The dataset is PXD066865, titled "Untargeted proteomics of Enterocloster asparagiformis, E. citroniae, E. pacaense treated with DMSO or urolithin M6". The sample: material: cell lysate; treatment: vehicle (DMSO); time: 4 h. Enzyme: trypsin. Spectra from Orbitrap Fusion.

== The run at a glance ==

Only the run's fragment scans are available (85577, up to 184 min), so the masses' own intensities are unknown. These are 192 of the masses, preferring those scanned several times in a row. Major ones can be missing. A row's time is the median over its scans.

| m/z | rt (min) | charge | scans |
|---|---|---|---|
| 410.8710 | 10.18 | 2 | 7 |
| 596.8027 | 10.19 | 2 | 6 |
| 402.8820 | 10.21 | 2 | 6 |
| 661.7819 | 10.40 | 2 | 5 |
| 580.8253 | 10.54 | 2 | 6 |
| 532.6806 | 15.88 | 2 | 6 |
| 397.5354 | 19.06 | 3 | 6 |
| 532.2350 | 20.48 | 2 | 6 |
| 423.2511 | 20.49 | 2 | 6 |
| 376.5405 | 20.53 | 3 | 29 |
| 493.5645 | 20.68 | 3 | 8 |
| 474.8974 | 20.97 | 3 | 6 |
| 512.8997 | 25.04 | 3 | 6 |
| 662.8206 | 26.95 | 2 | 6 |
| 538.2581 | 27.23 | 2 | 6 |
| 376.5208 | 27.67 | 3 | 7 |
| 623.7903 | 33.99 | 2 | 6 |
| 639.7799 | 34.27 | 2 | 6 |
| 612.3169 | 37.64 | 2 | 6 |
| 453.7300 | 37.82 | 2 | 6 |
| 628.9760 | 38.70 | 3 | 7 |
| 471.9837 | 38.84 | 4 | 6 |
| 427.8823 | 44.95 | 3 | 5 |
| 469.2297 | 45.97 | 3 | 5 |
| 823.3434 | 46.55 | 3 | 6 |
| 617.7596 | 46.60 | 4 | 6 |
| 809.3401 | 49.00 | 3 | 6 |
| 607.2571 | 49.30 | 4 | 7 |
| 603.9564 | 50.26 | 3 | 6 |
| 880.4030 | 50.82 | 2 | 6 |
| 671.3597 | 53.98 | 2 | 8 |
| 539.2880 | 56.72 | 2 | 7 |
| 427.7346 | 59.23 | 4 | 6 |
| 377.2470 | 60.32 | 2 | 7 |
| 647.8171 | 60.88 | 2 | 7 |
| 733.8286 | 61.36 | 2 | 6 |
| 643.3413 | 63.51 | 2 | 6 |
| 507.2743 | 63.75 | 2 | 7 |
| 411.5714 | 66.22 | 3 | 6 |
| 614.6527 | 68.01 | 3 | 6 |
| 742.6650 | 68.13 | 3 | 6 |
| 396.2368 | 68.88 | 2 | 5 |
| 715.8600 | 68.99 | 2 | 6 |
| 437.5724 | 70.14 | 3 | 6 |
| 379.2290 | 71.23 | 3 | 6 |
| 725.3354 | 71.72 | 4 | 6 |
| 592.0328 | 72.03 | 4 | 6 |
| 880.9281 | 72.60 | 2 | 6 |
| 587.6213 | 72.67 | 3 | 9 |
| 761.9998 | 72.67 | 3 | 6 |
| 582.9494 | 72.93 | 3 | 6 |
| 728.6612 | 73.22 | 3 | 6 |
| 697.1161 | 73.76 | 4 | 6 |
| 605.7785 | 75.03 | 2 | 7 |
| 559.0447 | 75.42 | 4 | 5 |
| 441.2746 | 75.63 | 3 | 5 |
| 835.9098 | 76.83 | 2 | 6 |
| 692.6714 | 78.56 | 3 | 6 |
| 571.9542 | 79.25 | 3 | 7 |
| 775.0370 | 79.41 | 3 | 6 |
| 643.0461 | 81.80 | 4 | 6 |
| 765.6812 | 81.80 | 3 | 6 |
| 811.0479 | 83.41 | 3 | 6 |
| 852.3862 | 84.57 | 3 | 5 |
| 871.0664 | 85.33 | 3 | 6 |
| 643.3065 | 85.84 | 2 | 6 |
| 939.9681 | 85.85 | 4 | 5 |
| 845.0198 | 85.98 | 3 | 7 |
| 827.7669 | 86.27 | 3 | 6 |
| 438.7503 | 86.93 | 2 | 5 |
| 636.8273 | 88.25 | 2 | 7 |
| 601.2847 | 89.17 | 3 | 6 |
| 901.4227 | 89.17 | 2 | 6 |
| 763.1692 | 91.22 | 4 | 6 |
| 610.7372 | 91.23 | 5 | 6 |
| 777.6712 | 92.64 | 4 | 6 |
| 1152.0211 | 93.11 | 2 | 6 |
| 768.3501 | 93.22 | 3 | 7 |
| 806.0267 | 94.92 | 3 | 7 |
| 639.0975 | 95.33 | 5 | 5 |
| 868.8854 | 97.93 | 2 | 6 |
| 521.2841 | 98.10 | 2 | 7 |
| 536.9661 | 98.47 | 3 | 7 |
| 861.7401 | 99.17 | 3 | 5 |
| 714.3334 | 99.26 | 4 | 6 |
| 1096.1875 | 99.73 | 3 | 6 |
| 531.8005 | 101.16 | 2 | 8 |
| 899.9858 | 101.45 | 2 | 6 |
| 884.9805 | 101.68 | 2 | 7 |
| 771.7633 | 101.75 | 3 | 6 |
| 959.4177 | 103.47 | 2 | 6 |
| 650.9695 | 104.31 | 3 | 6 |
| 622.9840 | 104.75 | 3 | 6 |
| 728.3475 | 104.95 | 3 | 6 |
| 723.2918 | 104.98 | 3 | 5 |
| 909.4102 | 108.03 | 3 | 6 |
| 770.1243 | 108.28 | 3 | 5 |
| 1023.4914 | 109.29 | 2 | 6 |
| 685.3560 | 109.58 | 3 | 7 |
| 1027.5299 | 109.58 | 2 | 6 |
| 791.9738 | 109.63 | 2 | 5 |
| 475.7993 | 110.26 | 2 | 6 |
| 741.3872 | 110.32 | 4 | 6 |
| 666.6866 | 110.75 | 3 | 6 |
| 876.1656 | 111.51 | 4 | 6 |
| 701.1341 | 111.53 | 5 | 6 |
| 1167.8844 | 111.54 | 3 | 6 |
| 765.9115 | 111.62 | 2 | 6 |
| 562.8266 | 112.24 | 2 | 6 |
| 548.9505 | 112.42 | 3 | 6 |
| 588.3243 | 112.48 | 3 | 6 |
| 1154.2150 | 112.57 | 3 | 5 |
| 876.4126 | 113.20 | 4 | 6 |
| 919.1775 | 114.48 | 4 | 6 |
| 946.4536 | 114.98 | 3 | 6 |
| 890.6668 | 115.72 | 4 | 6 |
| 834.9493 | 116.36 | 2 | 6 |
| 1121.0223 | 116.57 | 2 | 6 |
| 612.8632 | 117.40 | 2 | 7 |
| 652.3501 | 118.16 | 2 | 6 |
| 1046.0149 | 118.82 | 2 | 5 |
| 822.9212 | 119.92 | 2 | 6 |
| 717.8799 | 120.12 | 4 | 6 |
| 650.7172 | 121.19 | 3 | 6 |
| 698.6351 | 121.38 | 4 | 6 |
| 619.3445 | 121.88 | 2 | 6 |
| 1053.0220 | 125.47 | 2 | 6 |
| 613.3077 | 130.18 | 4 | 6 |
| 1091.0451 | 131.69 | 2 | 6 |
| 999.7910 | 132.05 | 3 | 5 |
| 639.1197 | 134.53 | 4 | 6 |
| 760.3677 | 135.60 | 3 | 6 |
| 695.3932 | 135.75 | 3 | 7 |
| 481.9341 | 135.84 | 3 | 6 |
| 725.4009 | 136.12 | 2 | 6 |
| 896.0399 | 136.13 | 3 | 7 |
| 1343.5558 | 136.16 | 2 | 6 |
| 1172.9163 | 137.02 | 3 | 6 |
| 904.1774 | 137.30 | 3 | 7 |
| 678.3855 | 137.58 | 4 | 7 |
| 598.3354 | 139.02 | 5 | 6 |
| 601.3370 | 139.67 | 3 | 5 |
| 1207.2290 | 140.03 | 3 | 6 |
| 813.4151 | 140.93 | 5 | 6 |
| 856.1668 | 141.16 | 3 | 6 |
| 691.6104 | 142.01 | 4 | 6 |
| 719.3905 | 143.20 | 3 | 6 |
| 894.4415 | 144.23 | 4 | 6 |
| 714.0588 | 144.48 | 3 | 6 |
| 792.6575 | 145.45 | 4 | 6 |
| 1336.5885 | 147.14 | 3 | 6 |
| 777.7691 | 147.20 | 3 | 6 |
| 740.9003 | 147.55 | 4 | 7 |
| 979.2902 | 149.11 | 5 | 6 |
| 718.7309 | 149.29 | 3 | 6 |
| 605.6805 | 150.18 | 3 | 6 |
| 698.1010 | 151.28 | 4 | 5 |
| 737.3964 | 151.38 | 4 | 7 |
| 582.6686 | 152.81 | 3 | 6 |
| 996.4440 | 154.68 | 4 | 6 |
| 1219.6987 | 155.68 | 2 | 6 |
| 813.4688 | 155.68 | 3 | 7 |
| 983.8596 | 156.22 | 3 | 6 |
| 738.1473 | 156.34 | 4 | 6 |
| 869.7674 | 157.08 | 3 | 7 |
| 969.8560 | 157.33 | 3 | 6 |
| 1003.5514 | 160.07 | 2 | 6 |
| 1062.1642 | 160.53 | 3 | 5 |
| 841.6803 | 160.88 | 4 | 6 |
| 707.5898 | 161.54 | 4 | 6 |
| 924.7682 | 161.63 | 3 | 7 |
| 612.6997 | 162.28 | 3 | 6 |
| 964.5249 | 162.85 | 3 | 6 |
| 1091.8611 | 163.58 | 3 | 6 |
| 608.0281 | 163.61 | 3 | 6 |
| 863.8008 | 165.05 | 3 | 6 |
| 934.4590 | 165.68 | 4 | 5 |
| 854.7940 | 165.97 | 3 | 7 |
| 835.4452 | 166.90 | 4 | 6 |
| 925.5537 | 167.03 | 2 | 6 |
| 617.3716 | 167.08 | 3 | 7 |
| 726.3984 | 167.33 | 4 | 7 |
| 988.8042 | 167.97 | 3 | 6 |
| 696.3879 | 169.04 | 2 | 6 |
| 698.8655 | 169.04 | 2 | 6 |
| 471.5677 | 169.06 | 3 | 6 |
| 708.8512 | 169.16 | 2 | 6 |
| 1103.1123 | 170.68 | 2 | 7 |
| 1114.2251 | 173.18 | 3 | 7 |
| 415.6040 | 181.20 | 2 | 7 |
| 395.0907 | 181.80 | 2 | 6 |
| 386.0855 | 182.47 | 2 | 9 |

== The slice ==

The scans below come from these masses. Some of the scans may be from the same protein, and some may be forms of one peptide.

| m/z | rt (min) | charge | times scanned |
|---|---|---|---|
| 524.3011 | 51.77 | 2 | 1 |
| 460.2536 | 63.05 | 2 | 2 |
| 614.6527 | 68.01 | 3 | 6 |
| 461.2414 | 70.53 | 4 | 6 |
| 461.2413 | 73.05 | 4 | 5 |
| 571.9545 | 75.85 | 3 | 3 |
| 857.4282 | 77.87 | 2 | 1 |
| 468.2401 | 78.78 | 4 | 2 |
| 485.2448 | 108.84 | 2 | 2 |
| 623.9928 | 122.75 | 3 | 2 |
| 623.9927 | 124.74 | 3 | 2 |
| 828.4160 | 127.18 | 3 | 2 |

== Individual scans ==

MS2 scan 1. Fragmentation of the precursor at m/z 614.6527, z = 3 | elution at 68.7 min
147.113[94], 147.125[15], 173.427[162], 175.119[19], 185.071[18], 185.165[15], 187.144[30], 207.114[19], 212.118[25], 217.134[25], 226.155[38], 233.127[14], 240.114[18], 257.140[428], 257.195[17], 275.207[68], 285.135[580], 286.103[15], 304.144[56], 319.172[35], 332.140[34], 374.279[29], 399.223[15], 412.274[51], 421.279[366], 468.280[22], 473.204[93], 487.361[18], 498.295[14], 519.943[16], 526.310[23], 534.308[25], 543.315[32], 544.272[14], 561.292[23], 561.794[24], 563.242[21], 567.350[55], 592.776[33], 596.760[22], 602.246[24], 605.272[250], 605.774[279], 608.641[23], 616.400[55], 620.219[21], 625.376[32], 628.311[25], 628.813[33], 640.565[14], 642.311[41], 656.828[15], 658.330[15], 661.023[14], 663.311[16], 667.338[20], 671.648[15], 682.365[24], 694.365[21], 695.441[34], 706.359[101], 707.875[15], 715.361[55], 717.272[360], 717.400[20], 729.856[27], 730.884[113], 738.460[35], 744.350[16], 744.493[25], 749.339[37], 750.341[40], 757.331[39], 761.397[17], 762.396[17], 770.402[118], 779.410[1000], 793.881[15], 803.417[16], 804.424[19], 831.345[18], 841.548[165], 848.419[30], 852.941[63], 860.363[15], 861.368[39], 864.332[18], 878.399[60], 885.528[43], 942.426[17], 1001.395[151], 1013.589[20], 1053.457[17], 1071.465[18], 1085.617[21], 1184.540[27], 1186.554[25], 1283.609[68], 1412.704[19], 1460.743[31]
Best hit: HFPPYDEDPKELVKK, 99%
From: Uroporphyrinogen decarboxylase (ABID13_002836, A0A3E2VSA2, Enterocloster citroniae)
Peak identities: 147.113 y(1), 226.155 int. PK, 257.140 a(2), 257.195 y(2)-H2O, 275.207 y(2), 285.135 b(2), 374.279 y(3), 412.274 y(7)-H2O 2+, 421.279 y(7) 2+, 468.280 int. PKEL, 473.204 int. PPYD, 487.361 y(4), 519.943 y(13) 3+, 534.308 y(9)-H2O 2+, 543.315 y(9) 2+, 567.350 int. PKELV, 602.246 int. PPYDE, 605.272 b(10)-NH3 2+, 605.774 b(10)-NH3 2+ iso1, 608.641 prec-H2O 3+, 616.400 y(5), 620.219 int. PYDED, 642.311 b(5), 682.365 y(11) 2+, 695.441 int. PKELVK, 717.272 int. PPYDED, 730.884 y(12) 2+, 744.493 y(6), 757.331 b(6), 770.402 y(13)-H2O 2+, 779.410 y(13) 2+, 841.548 y(7), 848.419 b(14) 2+, 852.941 y(14) 2+, 1001.395 b(8), 1085.617 y(9), 1460.743 y(12)

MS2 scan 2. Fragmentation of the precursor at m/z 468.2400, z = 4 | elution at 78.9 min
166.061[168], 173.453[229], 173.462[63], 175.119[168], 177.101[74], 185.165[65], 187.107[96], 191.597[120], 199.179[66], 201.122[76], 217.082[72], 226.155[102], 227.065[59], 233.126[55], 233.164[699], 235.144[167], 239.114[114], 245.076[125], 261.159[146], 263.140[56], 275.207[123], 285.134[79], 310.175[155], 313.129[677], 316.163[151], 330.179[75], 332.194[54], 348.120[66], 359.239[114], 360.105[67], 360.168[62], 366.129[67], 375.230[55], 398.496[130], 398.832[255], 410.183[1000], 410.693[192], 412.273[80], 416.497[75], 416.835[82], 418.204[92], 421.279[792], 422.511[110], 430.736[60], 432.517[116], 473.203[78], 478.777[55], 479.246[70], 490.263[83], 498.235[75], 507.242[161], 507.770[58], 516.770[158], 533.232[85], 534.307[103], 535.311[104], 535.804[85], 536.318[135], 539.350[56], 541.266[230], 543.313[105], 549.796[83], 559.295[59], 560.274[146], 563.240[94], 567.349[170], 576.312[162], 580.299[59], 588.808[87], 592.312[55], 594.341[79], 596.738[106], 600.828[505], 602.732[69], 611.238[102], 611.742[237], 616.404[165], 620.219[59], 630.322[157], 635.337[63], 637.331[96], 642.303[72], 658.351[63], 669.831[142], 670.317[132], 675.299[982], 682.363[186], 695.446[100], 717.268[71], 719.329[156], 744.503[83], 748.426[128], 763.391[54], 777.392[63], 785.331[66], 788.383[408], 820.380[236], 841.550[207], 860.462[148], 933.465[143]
Relative to scan 1, the neutral mass is about 27.99 Da heavier. Recurring here: scan 1's y(2), y(5), y(6), y(7), y(7) 2+, y(9) 2+ and y(11) 2+. Shifted by that mass: that scan's b(2) to 313.129, b(6) to 785.331.
Best hit: [+27.9949]-HFPPYDEDPKELVKK, 85%
From: Uroporphyrinogen decarboxylase (ABID13_002836, A0A3E2VSA2, Enterocloster citroniae)
Peak identities: 166.061 b(1), 275.207 y(2), 285.134 a(2), 313.129 b(2), 360.105 int. DED, 410.183 b(3), 412.273 y(7)-H2O 2+, 421.279 y(7) 2+, 473.203 int. PPYD, 534.307 y(9)-H2O 2+, 543.313 y(9) 2+, 567.349 int. PKELV, 592.312 y(10)-NH3 2+, 600.828 y(10) 2+, 616.404 y(5), 620.219 int. PYDED, 682.363 y(11) 2+, 695.446 int. PKELVK, 744.503 y(6), 785.331 b(6), 841.550 y(7)

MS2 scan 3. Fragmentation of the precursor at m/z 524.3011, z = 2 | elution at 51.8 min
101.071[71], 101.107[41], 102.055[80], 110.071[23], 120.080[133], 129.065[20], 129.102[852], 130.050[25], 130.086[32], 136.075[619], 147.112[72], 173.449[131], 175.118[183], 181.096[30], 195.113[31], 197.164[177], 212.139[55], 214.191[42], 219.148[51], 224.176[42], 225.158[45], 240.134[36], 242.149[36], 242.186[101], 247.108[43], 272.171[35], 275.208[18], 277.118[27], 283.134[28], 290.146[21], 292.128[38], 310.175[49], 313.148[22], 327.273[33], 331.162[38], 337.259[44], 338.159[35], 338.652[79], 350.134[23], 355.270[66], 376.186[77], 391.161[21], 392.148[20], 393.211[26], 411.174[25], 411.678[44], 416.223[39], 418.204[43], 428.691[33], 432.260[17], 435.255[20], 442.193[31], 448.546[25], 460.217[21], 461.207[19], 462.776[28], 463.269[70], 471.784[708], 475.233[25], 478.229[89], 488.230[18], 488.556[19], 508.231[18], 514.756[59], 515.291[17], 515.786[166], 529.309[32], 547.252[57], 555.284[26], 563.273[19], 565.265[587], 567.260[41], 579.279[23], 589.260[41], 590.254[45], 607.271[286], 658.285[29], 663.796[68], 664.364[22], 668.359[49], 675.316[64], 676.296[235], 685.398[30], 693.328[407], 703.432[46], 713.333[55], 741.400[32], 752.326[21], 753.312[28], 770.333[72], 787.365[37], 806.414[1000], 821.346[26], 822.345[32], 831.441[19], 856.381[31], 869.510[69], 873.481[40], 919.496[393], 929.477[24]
Best hit: KIIQFQDR, 99%
From: Uroporphyrinogen decarboxylase (ABID13_002836, A0A3E2VSA2, Enterocloster citroniae)
Peak identities: 101.071 Imm-Q, 101.107 a(1), 120.080 Imm-F, 175.118 y(1), 214.191 a(2), 224.176 b(2)-H2O, 225.158 b(2)-NH3, 242.149 int. IQ, 242.186 b(2), 290.146 y(2), 327.273 a(3), 337.259 b(3)-H2O, 338.159 y(5)-H2O 2+, 338.652 y(5)-NH3 2+, 355.270 b(3), 391.161 int. FQD, 418.204 y(3), 515.291 prec-H2O 2+, 515.786 prec-NH3 2+, 565.265 y(4), 675.316 y(5)-H2O, 676.296 y(5)-NH3, 693.328 y(5), 806.414 y(6), 873.481 b(7), 919.496 y(7)

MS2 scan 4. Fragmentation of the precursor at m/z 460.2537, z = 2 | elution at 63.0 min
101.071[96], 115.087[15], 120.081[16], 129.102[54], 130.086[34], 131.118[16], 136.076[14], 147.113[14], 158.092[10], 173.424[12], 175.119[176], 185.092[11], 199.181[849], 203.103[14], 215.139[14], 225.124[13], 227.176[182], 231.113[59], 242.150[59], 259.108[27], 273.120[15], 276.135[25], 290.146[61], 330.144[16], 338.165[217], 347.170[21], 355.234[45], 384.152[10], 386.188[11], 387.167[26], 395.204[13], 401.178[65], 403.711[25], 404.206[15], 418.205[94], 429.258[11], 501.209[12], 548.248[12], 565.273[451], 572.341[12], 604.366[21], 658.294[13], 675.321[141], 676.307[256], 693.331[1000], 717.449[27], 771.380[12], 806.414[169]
Relative to scan 3, the neutral mass is about 128.09 Da lighter. Recurring here: scan 3's y(1), y(2), y(3), y(4), y(5) and y(6). Moved by the same mass: that scan's b(3) to 227.176 (b(2) here).
Best hit: IIQFQDR, 99%
From: Uroporphyrinogen decarboxylase (ABID13_002836, A0A3E2VSA2, Enterocloster citroniae)
Peak identities: 101.071 Imm-Q, 120.081 Imm-F, 158.092 y(1)-NH3, 175.119 y(1), 199.181 a(2), 227.176 b(2), 242.150 int. IQ, 273.120 y(2)-NH3, 276.135 int. QF, 290.146 y(2), 338.165 y(5)-H2O 2+, 347.170 y(5) 2+, 355.234 b(3), 401.178 y(3)-NH3, 403.711 y(6) 2+, 418.205 y(3), 548.248 y(4)-NH3, 565.273 y(4), 675.321 y(5)-H2O, 676.307 y(5)-NH3, 693.331 y(5), 806.414 y(6)

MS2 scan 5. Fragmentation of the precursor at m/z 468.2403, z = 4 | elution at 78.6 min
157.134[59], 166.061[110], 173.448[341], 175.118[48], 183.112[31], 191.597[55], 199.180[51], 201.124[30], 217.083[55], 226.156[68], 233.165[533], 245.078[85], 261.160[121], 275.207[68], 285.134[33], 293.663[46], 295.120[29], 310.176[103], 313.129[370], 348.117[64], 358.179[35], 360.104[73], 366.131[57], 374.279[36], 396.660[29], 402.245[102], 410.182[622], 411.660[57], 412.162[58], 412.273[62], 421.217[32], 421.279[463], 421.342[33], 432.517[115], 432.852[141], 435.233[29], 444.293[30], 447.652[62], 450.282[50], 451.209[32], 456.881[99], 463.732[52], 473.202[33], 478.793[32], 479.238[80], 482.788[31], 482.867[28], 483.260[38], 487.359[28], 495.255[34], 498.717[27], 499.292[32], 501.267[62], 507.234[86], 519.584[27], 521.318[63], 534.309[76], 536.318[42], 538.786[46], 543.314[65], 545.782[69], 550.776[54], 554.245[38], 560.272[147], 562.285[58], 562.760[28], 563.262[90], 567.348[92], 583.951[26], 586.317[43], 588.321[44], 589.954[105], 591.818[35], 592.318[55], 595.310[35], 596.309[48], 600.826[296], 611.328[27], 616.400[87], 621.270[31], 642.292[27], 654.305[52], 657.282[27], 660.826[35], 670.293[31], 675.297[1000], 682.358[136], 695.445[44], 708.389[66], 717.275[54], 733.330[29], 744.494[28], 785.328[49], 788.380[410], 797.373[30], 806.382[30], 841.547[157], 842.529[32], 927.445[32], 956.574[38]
The same precursor as scan 2 and at about the same time. The peaks in common include scan 2's y(2), y(5), y(6), y(7), y(7) 2+, y(9) 2+, y(10) 2+ and y(11) 2+.
Best hit: [+27.9949]-HFPPYDEDPKELVKK, 85%
From: Uroporphyrinogen decarboxylase (ABID13_002836, A0A3E2VSA2, Enterocloster citroniae)
Peak identities: 166.061 b(1), 275.207 y(2), 285.134 a(2), 295.120 b(2)-H2O, 313.129 b(2), 360.104 int. DED, 374.279 y(3), 410.182 b(3), 412.273 y(7)-H2O 2+, 421.279 y(7) 2+, 463.732 prec-H2O 4+, 473.202 int. PPYD, 478.793 y(8) 2+, 479.238 a(4), 487.359 y(4), 507.234 b(4), 534.309 y(9)-H2O 2+, 543.314 y(9) 2+, 567.348 int. PKELV, 591.818 y(10)-H2O 2+, 592.318 y(10)-NH3 2+, 600.826 y(10) 2+, 616.400 y(5), 670.293 b(5), 682.358 y(11) 2+, 695.445 int. PKELVK, 717.275 int. PPYDED, 744.494 y(6), 785.328 b(6), 841.547 y(7), 956.574 y(8)

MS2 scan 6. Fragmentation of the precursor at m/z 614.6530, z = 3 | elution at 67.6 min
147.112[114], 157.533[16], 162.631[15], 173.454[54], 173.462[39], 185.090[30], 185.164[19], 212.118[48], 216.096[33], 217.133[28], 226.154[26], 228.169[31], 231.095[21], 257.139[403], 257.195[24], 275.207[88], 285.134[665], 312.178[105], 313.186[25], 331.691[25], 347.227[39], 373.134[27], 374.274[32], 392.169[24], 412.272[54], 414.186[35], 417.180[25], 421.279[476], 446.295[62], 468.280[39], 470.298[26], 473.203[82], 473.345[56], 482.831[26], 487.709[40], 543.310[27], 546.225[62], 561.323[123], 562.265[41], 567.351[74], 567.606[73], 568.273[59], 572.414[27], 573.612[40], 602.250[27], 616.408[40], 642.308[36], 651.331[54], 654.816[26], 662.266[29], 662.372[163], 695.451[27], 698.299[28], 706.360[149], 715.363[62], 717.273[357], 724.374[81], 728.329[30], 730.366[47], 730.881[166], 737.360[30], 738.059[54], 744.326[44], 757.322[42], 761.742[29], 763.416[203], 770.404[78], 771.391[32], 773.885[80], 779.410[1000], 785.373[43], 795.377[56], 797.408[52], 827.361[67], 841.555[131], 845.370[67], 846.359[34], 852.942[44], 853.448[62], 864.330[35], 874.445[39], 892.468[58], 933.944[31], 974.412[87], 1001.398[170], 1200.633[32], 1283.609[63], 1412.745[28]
The same precursor as scan 1. Recurring here: that scan's y(3), y(5), y(7), y(7) 2+, y(9) 2+, y(12) 2+, y(13) 2+ and y(14) 2+.
Best hit: HFPPYDEDPKELVKK, 99%
From: Uroporphyrinogen decarboxylase (ABID13_002836, A0A3E2VSA2, Enterocloster citroniae)
Peak identities: 147.112 y(1), 226.154 int. PK, 228.169 int. VK, 257.139 a(2), 257.195 y(2)-H2O, 275.207 y(2), 285.134 b(2), 374.274 y(3), 412.272 y(7)-H2O 2+, 421.279 y(7) 2+, 468.280 int. PKEL, 470.298 int. KELV, 473.203 int. PPYD, 543.310 y(9) 2+, 567.351 int. PKELV, 616.408 y(5), 642.308 b(5), 717.273 int. PPYDED, 730.881 y(12) 2+, 757.322 b(6), 770.404 y(13)-H2O 2+, 779.410 y(13) 2+, 841.555 y(7), 852.942 y(14) 2+, 853.448 y(14) 2+ iso1, 1001.398 b(8), 1200.633 y(10)

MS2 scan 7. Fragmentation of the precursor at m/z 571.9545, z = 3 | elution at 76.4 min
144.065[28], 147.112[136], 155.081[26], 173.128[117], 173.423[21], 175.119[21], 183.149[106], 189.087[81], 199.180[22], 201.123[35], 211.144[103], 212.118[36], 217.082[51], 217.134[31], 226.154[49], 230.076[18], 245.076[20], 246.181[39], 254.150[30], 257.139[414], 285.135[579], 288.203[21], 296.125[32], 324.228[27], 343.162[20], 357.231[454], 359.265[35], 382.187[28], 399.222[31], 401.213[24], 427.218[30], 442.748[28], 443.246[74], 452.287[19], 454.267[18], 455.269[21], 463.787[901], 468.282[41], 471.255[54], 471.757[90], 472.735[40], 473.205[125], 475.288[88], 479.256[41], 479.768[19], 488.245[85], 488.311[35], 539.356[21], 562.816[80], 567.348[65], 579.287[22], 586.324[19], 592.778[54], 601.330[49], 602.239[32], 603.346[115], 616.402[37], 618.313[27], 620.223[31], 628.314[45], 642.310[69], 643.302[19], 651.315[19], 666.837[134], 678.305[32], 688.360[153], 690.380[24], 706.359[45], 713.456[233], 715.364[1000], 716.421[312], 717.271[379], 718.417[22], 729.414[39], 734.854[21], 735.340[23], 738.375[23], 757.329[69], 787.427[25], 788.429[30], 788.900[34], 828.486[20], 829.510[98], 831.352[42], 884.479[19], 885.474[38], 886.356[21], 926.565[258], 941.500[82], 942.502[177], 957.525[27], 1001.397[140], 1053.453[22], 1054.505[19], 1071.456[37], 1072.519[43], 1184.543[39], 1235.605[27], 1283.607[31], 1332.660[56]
Relative to scan 1, the neutral mass is about 128.09 Da lighter. Recurring here: scan 1's b(2), b(5), b(6), b(8) and y(1). Shifted by that mass: that scan's y(3) to 246.181 (y(2) here), y(4) to 359.265 (y(3) here), y(5) to 488.311 (y(4) here), y(6) to 616.402 (y(5) here), y(7) to 713.456 (y(6) here).
Best hit: HFPPYDEDPKELVK, 99%
From: Uroporphyrinogen decarboxylase (ABID13_002836, A0A3E2VSA2, Enterocloster citroniae)
Peak identities: 147.112 y(1), 217.082 int. DE-CO, 226.154 int. PK, 245.076 int. DE, 246.181 y(2), 257.139 a(2), 285.135 b(2), 357.231 y(6) 2+, 359.265 y(3), 382.187 b(3), 468.282 int. PKEL, 473.205 int. PPYD, 488.311 y(4), 567.348 int. PKELV, 616.402 y(5), 618.313 y(10) 2+, 620.223 int. PYDED, 642.310 b(5), 666.837 y(11) 2+, 678.305 b(11) 2+, 706.359 y(12)-H2O 2+, 713.456 y(6), 715.364 y(12) 2+, 717.271 int. PPYDED, 757.329 b(6), 788.900 y(13) 2+, 828.486 y(7), 957.525 y(8), 1001.397 b(8), 1235.605 y(10), 1332.660 y(11)

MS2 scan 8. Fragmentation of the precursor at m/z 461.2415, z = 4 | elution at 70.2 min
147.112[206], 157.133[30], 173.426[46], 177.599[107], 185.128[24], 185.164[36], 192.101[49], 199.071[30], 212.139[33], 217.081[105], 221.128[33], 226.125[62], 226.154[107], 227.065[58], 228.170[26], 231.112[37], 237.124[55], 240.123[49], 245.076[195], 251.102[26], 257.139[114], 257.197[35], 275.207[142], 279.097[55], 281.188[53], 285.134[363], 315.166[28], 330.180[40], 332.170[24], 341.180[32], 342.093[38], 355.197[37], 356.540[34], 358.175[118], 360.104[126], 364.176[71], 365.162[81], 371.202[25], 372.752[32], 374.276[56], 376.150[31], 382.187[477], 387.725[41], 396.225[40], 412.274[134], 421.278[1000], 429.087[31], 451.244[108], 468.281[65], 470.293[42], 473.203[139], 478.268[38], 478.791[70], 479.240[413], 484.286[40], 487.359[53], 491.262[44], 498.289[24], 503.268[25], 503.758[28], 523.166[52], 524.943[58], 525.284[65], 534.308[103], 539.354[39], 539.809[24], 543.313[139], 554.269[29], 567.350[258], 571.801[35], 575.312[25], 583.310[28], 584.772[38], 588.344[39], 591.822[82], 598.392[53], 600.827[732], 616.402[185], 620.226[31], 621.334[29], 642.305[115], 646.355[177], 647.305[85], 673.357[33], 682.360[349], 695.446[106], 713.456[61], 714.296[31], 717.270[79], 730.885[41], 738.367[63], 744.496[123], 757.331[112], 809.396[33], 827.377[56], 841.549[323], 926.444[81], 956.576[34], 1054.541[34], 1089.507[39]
The same neutral mass as scan 6, at another charge, but 3 min later. Recurring here: that scan's y(1), y(2), y(3), y(5), y(7), y(7) 2+, y(9) 2+ and y(12) 2+.
Best hit: HFPPYDEDPKELVKK, 99%
From: Uroporphyrinogen decarboxylase (ABID13_002836, A0A3E2VSA2, Enterocloster citroniae)
Peak identities: 147.112 y(1), 217.081 int. DE-CO, 226.154 int. PK, 227.065 int. DE-H2O, 228.170 int. VK, 240.123 b(4) 2+, 245.076 int. DE, 251.102 int. YD-CO, 257.139 a(2), 257.197 y(2)-H2O, 275.207 y(2), 279.097 int. YD, 281.188 y(7) 3+, 285.134 b(2), 341.180 int. DPK, 342.093 int. DED-H2O, 355.197 int. PKE, 358.175 int. PPY, 360.104 int. DED, 364.176 b(3)-H2O, 372.752 y(6) 2+, 374.276 y(3), 376.150 int. PYD, 382.187 b(3), 412.274 y(7)-H2O 2+, 421.278 y(7) 2+, 451.244 a(4), 468.281 int. PKEL, 470.293 int. KELV, 473.203 int. PPYD, 478.791 y(8) 2+, 479.240 b(4), 487.359 y(4), 523.166 int. YDED, 534.308 y(9)-H2O 2+, 543.313 y(9) 2+, 567.350 int. PKELV, 591.822 y(10)-H2O 2+, 598.392 y(5)-H2O, 600.827 y(10) 2+, 616.402 y(5), 642.305 b(5), 673.357 y(11)-H2O 2+, 682.360 y(11) 2+, 695.446 int. PKELVK, 717.270 int. PPYDED, 730.885 y(12) 2+, 744.496 y(6), 757.331 b(6), 841.549 y(7), 956.576 y(8)

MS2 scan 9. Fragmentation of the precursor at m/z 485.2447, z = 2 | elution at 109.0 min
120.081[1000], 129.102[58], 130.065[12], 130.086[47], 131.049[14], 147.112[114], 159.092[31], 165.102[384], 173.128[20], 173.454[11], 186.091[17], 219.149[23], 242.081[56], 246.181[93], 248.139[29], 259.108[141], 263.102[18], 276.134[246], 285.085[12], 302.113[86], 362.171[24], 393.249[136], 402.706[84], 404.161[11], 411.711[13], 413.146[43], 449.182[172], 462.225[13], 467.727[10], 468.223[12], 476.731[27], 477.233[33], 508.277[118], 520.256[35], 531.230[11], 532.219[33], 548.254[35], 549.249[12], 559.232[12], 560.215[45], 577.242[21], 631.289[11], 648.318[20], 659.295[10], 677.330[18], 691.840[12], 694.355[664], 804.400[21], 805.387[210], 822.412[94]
Best hit: FQWDFVK, 99%
From: Uroporphyrinogen decarboxylase (ABID13_002836, A0A3E2VSA2, Enterocloster citroniae)
Peak identities: 120.081 Imm-F, 129.102 y(1)-H2O, 130.086 y(1)-NH3, 147.112 y(1), 159.092 Imm-W, 246.181 y(2), 248.139 a(2), 259.108 b(2)-NH3, 263.102 int. DF, 276.134 b(2), 302.113 int. WD, 362.171 int. DFV, 393.249 y(3), 402.706 y(6)-H2O 2+, 411.711 y(6) 2+, 449.182 int. WDF, 476.731 prec-NH3 2+, 477.233 prec-NH3 2+ iso1, 508.277 y(4), 548.254 int. WDFV, 549.249 a(4), 559.232 b(4)-H2O, 560.215 b(4)-NH3, 577.242 b(4), 677.330 y(5)-NH3, 694.355 y(5), 804.400 y(6)-H2O, 805.387 y(6)-NH3, 822.412 y(6)

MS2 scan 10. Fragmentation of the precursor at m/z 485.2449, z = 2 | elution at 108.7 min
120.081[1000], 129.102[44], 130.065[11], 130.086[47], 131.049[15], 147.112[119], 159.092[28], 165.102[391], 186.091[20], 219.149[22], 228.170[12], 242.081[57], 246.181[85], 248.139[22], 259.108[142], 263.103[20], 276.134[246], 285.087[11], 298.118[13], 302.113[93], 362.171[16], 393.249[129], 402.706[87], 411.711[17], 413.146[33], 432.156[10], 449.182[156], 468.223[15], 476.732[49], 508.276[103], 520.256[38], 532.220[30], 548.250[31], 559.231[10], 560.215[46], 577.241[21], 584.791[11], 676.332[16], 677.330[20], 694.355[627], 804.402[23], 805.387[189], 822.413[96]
Same precursor as scan 9 and at about the same time. Recurring here: that scan's b(4), y(1), y(2), y(3), y(4), y(5), y(6) and y(6) 2+.
Best hit: FQWDFVK, 99%
From: Uroporphyrinogen decarboxylase (ABID13_002836, A0A3E2VSA2, Enterocloster citroniae)
Peak identities: 120.081 Imm-F, 129.102 y(1)-H2O, 130.086 y(1)-NH3, 147.112 y(1), 159.092 Imm-W, 228.170 y(2)-H2O, 246.181 y(2), 248.139 a(2), 259.108 b(2)-NH3, 263.103 int. DF, 276.134 b(2), 302.113 int. WD, 362.171 int. DFV, 393.249 y(3), 402.706 y(6)-H2O 2+, 411.711 y(6) 2+, 449.182 int. WDF, 476.732 prec-NH3 2+, 508.276 y(4), 548.250 int. WDFV, 559.231 b(4)-H2O, 560.215 b(4)-NH3, 577.241 b(4), 677.330 y(5)-NH3, 694.355 y(5), 804.402 y(6)-H2O, 805.387 y(6)-NH3, 822.413 y(6)

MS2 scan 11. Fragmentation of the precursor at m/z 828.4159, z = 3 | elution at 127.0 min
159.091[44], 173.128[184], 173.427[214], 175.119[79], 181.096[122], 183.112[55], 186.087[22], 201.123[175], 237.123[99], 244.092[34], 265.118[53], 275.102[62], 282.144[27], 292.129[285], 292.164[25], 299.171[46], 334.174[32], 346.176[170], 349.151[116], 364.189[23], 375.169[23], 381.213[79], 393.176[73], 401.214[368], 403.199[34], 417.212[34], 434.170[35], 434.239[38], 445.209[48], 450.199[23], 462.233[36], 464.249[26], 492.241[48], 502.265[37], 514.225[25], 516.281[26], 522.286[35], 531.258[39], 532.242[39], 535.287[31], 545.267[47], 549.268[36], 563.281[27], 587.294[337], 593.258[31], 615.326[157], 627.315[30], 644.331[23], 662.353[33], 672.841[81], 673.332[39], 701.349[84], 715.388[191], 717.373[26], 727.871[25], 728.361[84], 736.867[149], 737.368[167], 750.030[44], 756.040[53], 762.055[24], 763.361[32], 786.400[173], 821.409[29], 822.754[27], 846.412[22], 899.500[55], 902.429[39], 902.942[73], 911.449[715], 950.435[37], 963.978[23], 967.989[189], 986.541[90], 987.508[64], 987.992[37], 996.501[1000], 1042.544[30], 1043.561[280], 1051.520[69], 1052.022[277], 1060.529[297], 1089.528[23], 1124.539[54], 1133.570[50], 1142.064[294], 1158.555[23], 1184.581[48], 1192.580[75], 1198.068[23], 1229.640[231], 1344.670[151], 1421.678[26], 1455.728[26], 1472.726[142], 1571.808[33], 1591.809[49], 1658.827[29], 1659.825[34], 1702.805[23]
Best hit: VTYQGLYSVQDWGSAIKWPER, 99%
From: Uroporphyrinogen decarboxylase (ABID13_002836, A0A3E2VSA2, Enterocloster citroniae)
Peak identities: 159.091 Imm-W, 173.128 a(2), 175.119 y(1), 183.112 b(2)-H2O, 186.087 int. QG, 201.123 b(2), 237.123 int. TY-CO, 244.092 int. QD, 265.118 int. TY, 292.129 int. YQ, 299.171 int. QGL, 334.174 int. GLY, 346.176 b(3)-H2O, 349.151 int. YQG, 364.189 b(3), 375.169 int. TYQ-H2O, 393.176 int. TYQ, 401.214 y(3), 450.199 int. TYQG, 462.233 int. YQGL, 464.249 a(4), 492.241 b(4), 522.286 y(9) 2+, 531.258 b(5)-H2O, 532.242 b(5)-NH3, 549.268 b(5), 587.294 y(4), 615.326 y(10) 2+, 662.353 b(6), 672.841 y(11) 2+, 715.388 y(5), 728.361 y(12)-NH3 2+, 736.867 y(12) 2+, 737.368 y(12) 2+ iso1, 786.400 y(13) 2+, 821.409 y(14)-NH3 2+, 899.500 y(7), 902.942 y(15)-NH3 2+, 911.449 y(15) 2+, 967.989 y(16) 2+, 986.541 y(8), 987.992 y(17)-NH3 2+, 996.501 y(17) 2+, 1043.561 y(9), 1051.520 y(18)-H2O 2+, 1052.022 y(18)-NH3 2+, 1060.529 y(18) 2+, 1142.064 y(19) 2+, 1192.580 y(20) 2+, 1229.640 y(10), 1344.670 y(11), 1472.726 y(12), 1571.808 y(13), 1658.827 y(14), 1659.825 y(14) iso1

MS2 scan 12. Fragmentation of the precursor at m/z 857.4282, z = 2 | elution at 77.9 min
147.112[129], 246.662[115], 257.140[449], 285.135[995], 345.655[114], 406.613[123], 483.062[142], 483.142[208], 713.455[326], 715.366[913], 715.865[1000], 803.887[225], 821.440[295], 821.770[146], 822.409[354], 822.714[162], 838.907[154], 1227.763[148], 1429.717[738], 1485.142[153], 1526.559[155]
The same neutral mass as scan 7, in a different charge state. The peaks in common include scan 7's b(2), y(1), y(6) and y(12) 2+.
Best hit: HFPPYDEDPKELVK, 60%
From: Uroporphyrinogen decarboxylase (ABID13_002836, A0A3E2VSA2, Enterocloster citroniae), if the peptide is right
Peak identities: 147.112 y(1), 257.140 a(2), 285.135 b(2), 713.455 y(6), 715.366 y(12) 2+, 715.865 y(12) 2+ iso1, 1429.717 y(12)

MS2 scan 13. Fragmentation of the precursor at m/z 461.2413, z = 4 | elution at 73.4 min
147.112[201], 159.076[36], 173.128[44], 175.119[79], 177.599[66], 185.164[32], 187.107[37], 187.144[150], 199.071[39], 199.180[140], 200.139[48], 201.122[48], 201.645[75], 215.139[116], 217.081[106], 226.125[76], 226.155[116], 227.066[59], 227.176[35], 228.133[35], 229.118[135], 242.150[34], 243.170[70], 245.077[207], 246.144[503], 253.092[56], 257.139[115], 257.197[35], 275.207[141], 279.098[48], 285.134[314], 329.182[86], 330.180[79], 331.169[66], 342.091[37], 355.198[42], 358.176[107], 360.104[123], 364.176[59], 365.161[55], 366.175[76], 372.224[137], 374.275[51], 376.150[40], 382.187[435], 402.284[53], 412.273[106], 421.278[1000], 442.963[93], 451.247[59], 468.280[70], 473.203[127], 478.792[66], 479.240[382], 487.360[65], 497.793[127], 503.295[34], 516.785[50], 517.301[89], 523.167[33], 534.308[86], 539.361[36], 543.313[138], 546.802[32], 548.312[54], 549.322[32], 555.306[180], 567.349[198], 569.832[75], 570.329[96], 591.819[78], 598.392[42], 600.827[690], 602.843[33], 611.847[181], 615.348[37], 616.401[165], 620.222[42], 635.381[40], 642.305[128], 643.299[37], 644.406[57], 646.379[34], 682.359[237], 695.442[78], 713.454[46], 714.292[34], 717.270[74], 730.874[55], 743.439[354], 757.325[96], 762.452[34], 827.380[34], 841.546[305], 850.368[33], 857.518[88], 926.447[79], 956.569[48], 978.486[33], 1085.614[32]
Same neutral mass as scan 1, in a different charge state, but 5 min later. The peaks in common include scan 1's y(3), y(4), y(5), y(7), y(7) 2+, y(9), y(9) 2+ and y(11) 2+.
Best hit: HFPPYDEDPKELVKK, 99%
From: Uroporphyrinogen decarboxylase (ABID13_002836, A0A3E2VSA2, Enterocloster citroniae)
Peak identities: 147.112 y(1), 217.081 int. DE-CO, 226.155 int. PK, 227.066 int. DE-H2O, 245.077 int. DE, 257.139 a(2), 257.197 y(2)-H2O, 275.207 y(2), 279.098 int. YD, 285.134 b(2), 342.091 int. DED-H2O, 355.198 int. PKE, 358.176 int. PPY, 360.104 int. DED, 364.176 b(3)-H2O, 374.275 y(3), 376.150 int. PYD, 382.187 b(3), 412.273 y(7)-H2O 2+, 421.278 y(7) 2+, 451.247 a(4), 468.280 int. PKEL, 473.203 int. PPYD, 478.792 y(8) 2+, 479.240 b(4), 487.360 y(4), 523.167 int. YDED, 534.308 y(9)-H2O 2+, 543.313 y(9) 2+, 567.349 int. PKELV, 591.819 y(10)-H2O 2+, 598.392 y(5)-H2O, 600.827 y(10) 2+, 616.401 y(5), 620.222 int. PYDED, 642.305 b(5), 682.359 y(11) 2+, 695.442 int. PKELVK, 717.270 int. PPYDED, 757.325 b(6), 841.546 y(7), 956.569 y(8), 1085.614 y(9)

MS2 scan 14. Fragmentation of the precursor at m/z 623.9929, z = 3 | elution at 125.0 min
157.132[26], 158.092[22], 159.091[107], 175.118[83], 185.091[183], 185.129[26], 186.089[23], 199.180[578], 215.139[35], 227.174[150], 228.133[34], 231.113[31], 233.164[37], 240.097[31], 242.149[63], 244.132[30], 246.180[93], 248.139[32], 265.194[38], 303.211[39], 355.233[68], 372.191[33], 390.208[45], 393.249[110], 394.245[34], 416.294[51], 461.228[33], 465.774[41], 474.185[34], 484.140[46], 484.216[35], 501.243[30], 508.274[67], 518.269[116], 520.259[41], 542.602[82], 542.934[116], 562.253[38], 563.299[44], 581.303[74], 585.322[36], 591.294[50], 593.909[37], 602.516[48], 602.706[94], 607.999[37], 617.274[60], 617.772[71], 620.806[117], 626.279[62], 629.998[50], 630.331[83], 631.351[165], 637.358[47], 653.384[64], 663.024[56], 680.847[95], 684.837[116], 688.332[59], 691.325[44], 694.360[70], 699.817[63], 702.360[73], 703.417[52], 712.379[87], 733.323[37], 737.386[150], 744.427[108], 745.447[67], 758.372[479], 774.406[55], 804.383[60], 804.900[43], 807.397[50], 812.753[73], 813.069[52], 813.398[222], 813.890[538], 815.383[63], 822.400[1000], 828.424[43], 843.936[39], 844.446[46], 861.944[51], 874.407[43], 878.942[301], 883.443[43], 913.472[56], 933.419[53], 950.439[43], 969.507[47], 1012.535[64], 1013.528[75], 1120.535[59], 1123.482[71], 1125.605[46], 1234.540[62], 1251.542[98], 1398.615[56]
Compared with scan 10, the neutral mass is about 900.48 Da heavier. Recurring here: scan 10's y(2), y(3), y(4) and y(5).
Best hit: IIQFQDRFQWDFVK, 95%
From: Uroporphyrinogen decarboxylase (ABID13_002836, A0A3E2VSA2, Enterocloster citroniae)
Peak identities: 159.091 Imm-W, 199.180 a(2), 227.174 b(2), 242.149 int. IQ, 246.180 y(2), 355.233 b(3), 393.249 y(3), 508.274 y(4), 563.299 y(8) 2+, 620.806 y(9) 2+, 684.837 y(10) 2+, 694.360 y(5), 758.372 y(11) 2+, 804.383 b(12)-NH3 2+, 813.398 y(12)-H2O 2+, 813.890 y(12)-NH3 2+, 878.942 y(13) 2+

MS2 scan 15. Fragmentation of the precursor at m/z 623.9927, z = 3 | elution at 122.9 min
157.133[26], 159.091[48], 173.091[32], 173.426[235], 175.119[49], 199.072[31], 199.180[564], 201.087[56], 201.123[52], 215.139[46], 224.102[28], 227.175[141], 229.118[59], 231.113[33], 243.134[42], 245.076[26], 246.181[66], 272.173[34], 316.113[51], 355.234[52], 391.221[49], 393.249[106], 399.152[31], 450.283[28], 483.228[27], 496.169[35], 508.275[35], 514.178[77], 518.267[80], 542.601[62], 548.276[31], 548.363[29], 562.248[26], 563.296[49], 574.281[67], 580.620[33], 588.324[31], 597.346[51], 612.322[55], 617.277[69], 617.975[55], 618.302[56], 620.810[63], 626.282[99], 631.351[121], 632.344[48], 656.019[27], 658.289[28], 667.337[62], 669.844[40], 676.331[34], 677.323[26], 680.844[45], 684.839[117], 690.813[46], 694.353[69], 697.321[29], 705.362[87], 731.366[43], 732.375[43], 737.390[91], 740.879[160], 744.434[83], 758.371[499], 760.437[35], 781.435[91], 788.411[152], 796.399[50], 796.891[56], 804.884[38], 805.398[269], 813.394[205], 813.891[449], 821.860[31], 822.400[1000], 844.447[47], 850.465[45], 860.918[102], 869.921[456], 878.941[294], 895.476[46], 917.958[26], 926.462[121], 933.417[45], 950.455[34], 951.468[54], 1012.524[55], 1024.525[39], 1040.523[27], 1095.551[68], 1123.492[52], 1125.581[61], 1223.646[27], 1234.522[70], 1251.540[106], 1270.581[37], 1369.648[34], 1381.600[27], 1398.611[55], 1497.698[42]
Same precursor as scan 14, but 2 min earlier. The peaks in common include scan 14's y(3), y(4), y(5), y(8) 2+, y(9) 2+, y(10) 2+, y(11) 2+ and y(13) 2+.
Best hit: IIQFQDRFQWDFVK, 95%
From: Uroporphyrinogen decarboxylase (ABID13_002836, A0A3E2VSA2, Enterocloster citroniae)
Peak identities: 159.091 Imm-W, 199.180 a(2), 227.175 b(2), 246.181 y(2), 355.234 b(3), 393.249 y(3), 508.275 y(4), 563.296 y(8) 2+, 620.810 y(9) 2+, 676.331 y(10)-NH3 2+, 677.323 y(5)-NH3, 684.839 y(10) 2+, 694.353 y(5), 758.371 y(11) 2+, 813.394 y(12)-H2O 2+, 813.891 y(12)-NH3 2+, 878.941 y(13) 2+, 951.468 y(7)-H2O, 1125.581 y(8)

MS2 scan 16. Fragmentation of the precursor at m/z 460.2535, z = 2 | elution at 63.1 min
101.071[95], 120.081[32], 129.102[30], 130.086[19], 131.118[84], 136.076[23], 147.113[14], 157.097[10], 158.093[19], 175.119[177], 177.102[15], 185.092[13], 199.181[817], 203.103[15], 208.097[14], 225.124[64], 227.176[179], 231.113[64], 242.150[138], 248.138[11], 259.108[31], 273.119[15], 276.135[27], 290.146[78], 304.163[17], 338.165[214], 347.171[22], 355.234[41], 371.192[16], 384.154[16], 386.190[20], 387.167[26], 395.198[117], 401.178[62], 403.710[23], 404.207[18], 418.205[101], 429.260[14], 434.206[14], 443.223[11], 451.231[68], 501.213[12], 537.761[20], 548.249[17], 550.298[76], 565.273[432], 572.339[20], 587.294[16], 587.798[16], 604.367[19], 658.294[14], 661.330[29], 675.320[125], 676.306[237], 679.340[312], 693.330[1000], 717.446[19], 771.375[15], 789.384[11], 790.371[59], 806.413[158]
Same precursor as scan 4 and at about the same time. The peaks in common include that scan's y(1), y(2), y(3), y(4), y(5), y(5) 2+, y(6) and y(6) 2+.
Best hit: IIQFQDR, 99%
From: Uroporphyrinogen decarboxylase (ABID13_002836, A0A3E2VSA2, Enterocloster citroniae)
Peak identities: 101.071 Imm-Q, 120.081 Imm-F, 158.093 y(1)-NH3, 175.119 y(1), 199.181 a(2), 227.176 b(2), 242.150 int. IQ, 248.138 int. QF-CO, 273.119 y(2)-NH3, 276.135 int. QF, 290.146 y(2), 338.165 y(5)-H2O 2+, 347.171 y(5) 2+, 355.234 b(3), 395.198 y(6)-NH3 2+, 401.178 y(3)-NH3, 403.710 y(6) 2+, 418.205 y(3), 548.249 y(4)-NH3, 565.273 y(4), 675.320 y(5)-H2O, 676.306 y(5)-NH3, 693.330 y(5), 789.384 y(6)-NH3, 806.413 y(6)

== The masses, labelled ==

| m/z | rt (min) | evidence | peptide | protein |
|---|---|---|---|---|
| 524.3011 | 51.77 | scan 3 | KIIQFQDR | Uroporphyrinogen decarboxylase (A0A3E2VSA2) |
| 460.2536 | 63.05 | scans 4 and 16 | IIQFQDR | Uroporphyrinogen decarboxylase (A0A3E2VSA2) |
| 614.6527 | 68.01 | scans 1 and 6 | HFPPYDEDPKELVKK | Uroporphyrinogen decarboxylase (A0A3E2VSA2) |
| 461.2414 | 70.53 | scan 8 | HFPPYDEDPKELVKK | Uroporphyrinogen decarboxylase (A0A3E2VSA2) |
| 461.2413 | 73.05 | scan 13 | HFPPYDEDPKELVKK | Uroporphyrinogen decarboxylase (A0A3E2VSA2) |
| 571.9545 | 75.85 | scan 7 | HFPPYDEDPKELVK | Uroporphyrinogen decarboxylase (A0A3E2VSA2) |
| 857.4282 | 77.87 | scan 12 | HFPPYDEDPKELVK (uncertain) | Uroporphyrinogen decarboxylase (A0A3E2VSA2), if the peptide is right |
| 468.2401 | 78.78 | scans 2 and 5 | [+27.9949]-HFPPYDEDPKELVKK | Uroporphyrinogen decarboxylase (A0A3E2VSA2) |
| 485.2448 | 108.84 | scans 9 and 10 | FQWDFVK | Uroporphyrinogen decarboxylase (A0A3E2VSA2) |
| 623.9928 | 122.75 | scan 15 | IIQFQDRFQWDFVK | Uroporphyrinogen decarboxylase (A0A3E2VSA2) |
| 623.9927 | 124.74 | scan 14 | IIQFQDRFQWDFVK | Uroporphyrinogen decarboxylase (A0A3E2VSA2) |
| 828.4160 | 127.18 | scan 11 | VTYQGLYSVQDWGSAIKWPER | Uroporphyrinogen decarboxylase (A0A3E2VSA2) |

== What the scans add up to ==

- Scans 1, 2, 3, 4, 5, 6, 7, 8, 9, 10, 11, 13, 14, 15 and 16: 7 peptides of Uroporphyrinogen decarboxylase (ABID13_002836, A0A3E2VSA2, Enterocloster citroniae). These scans cover residues 26-75 of its 332 residues. Scan 12 may belong here too.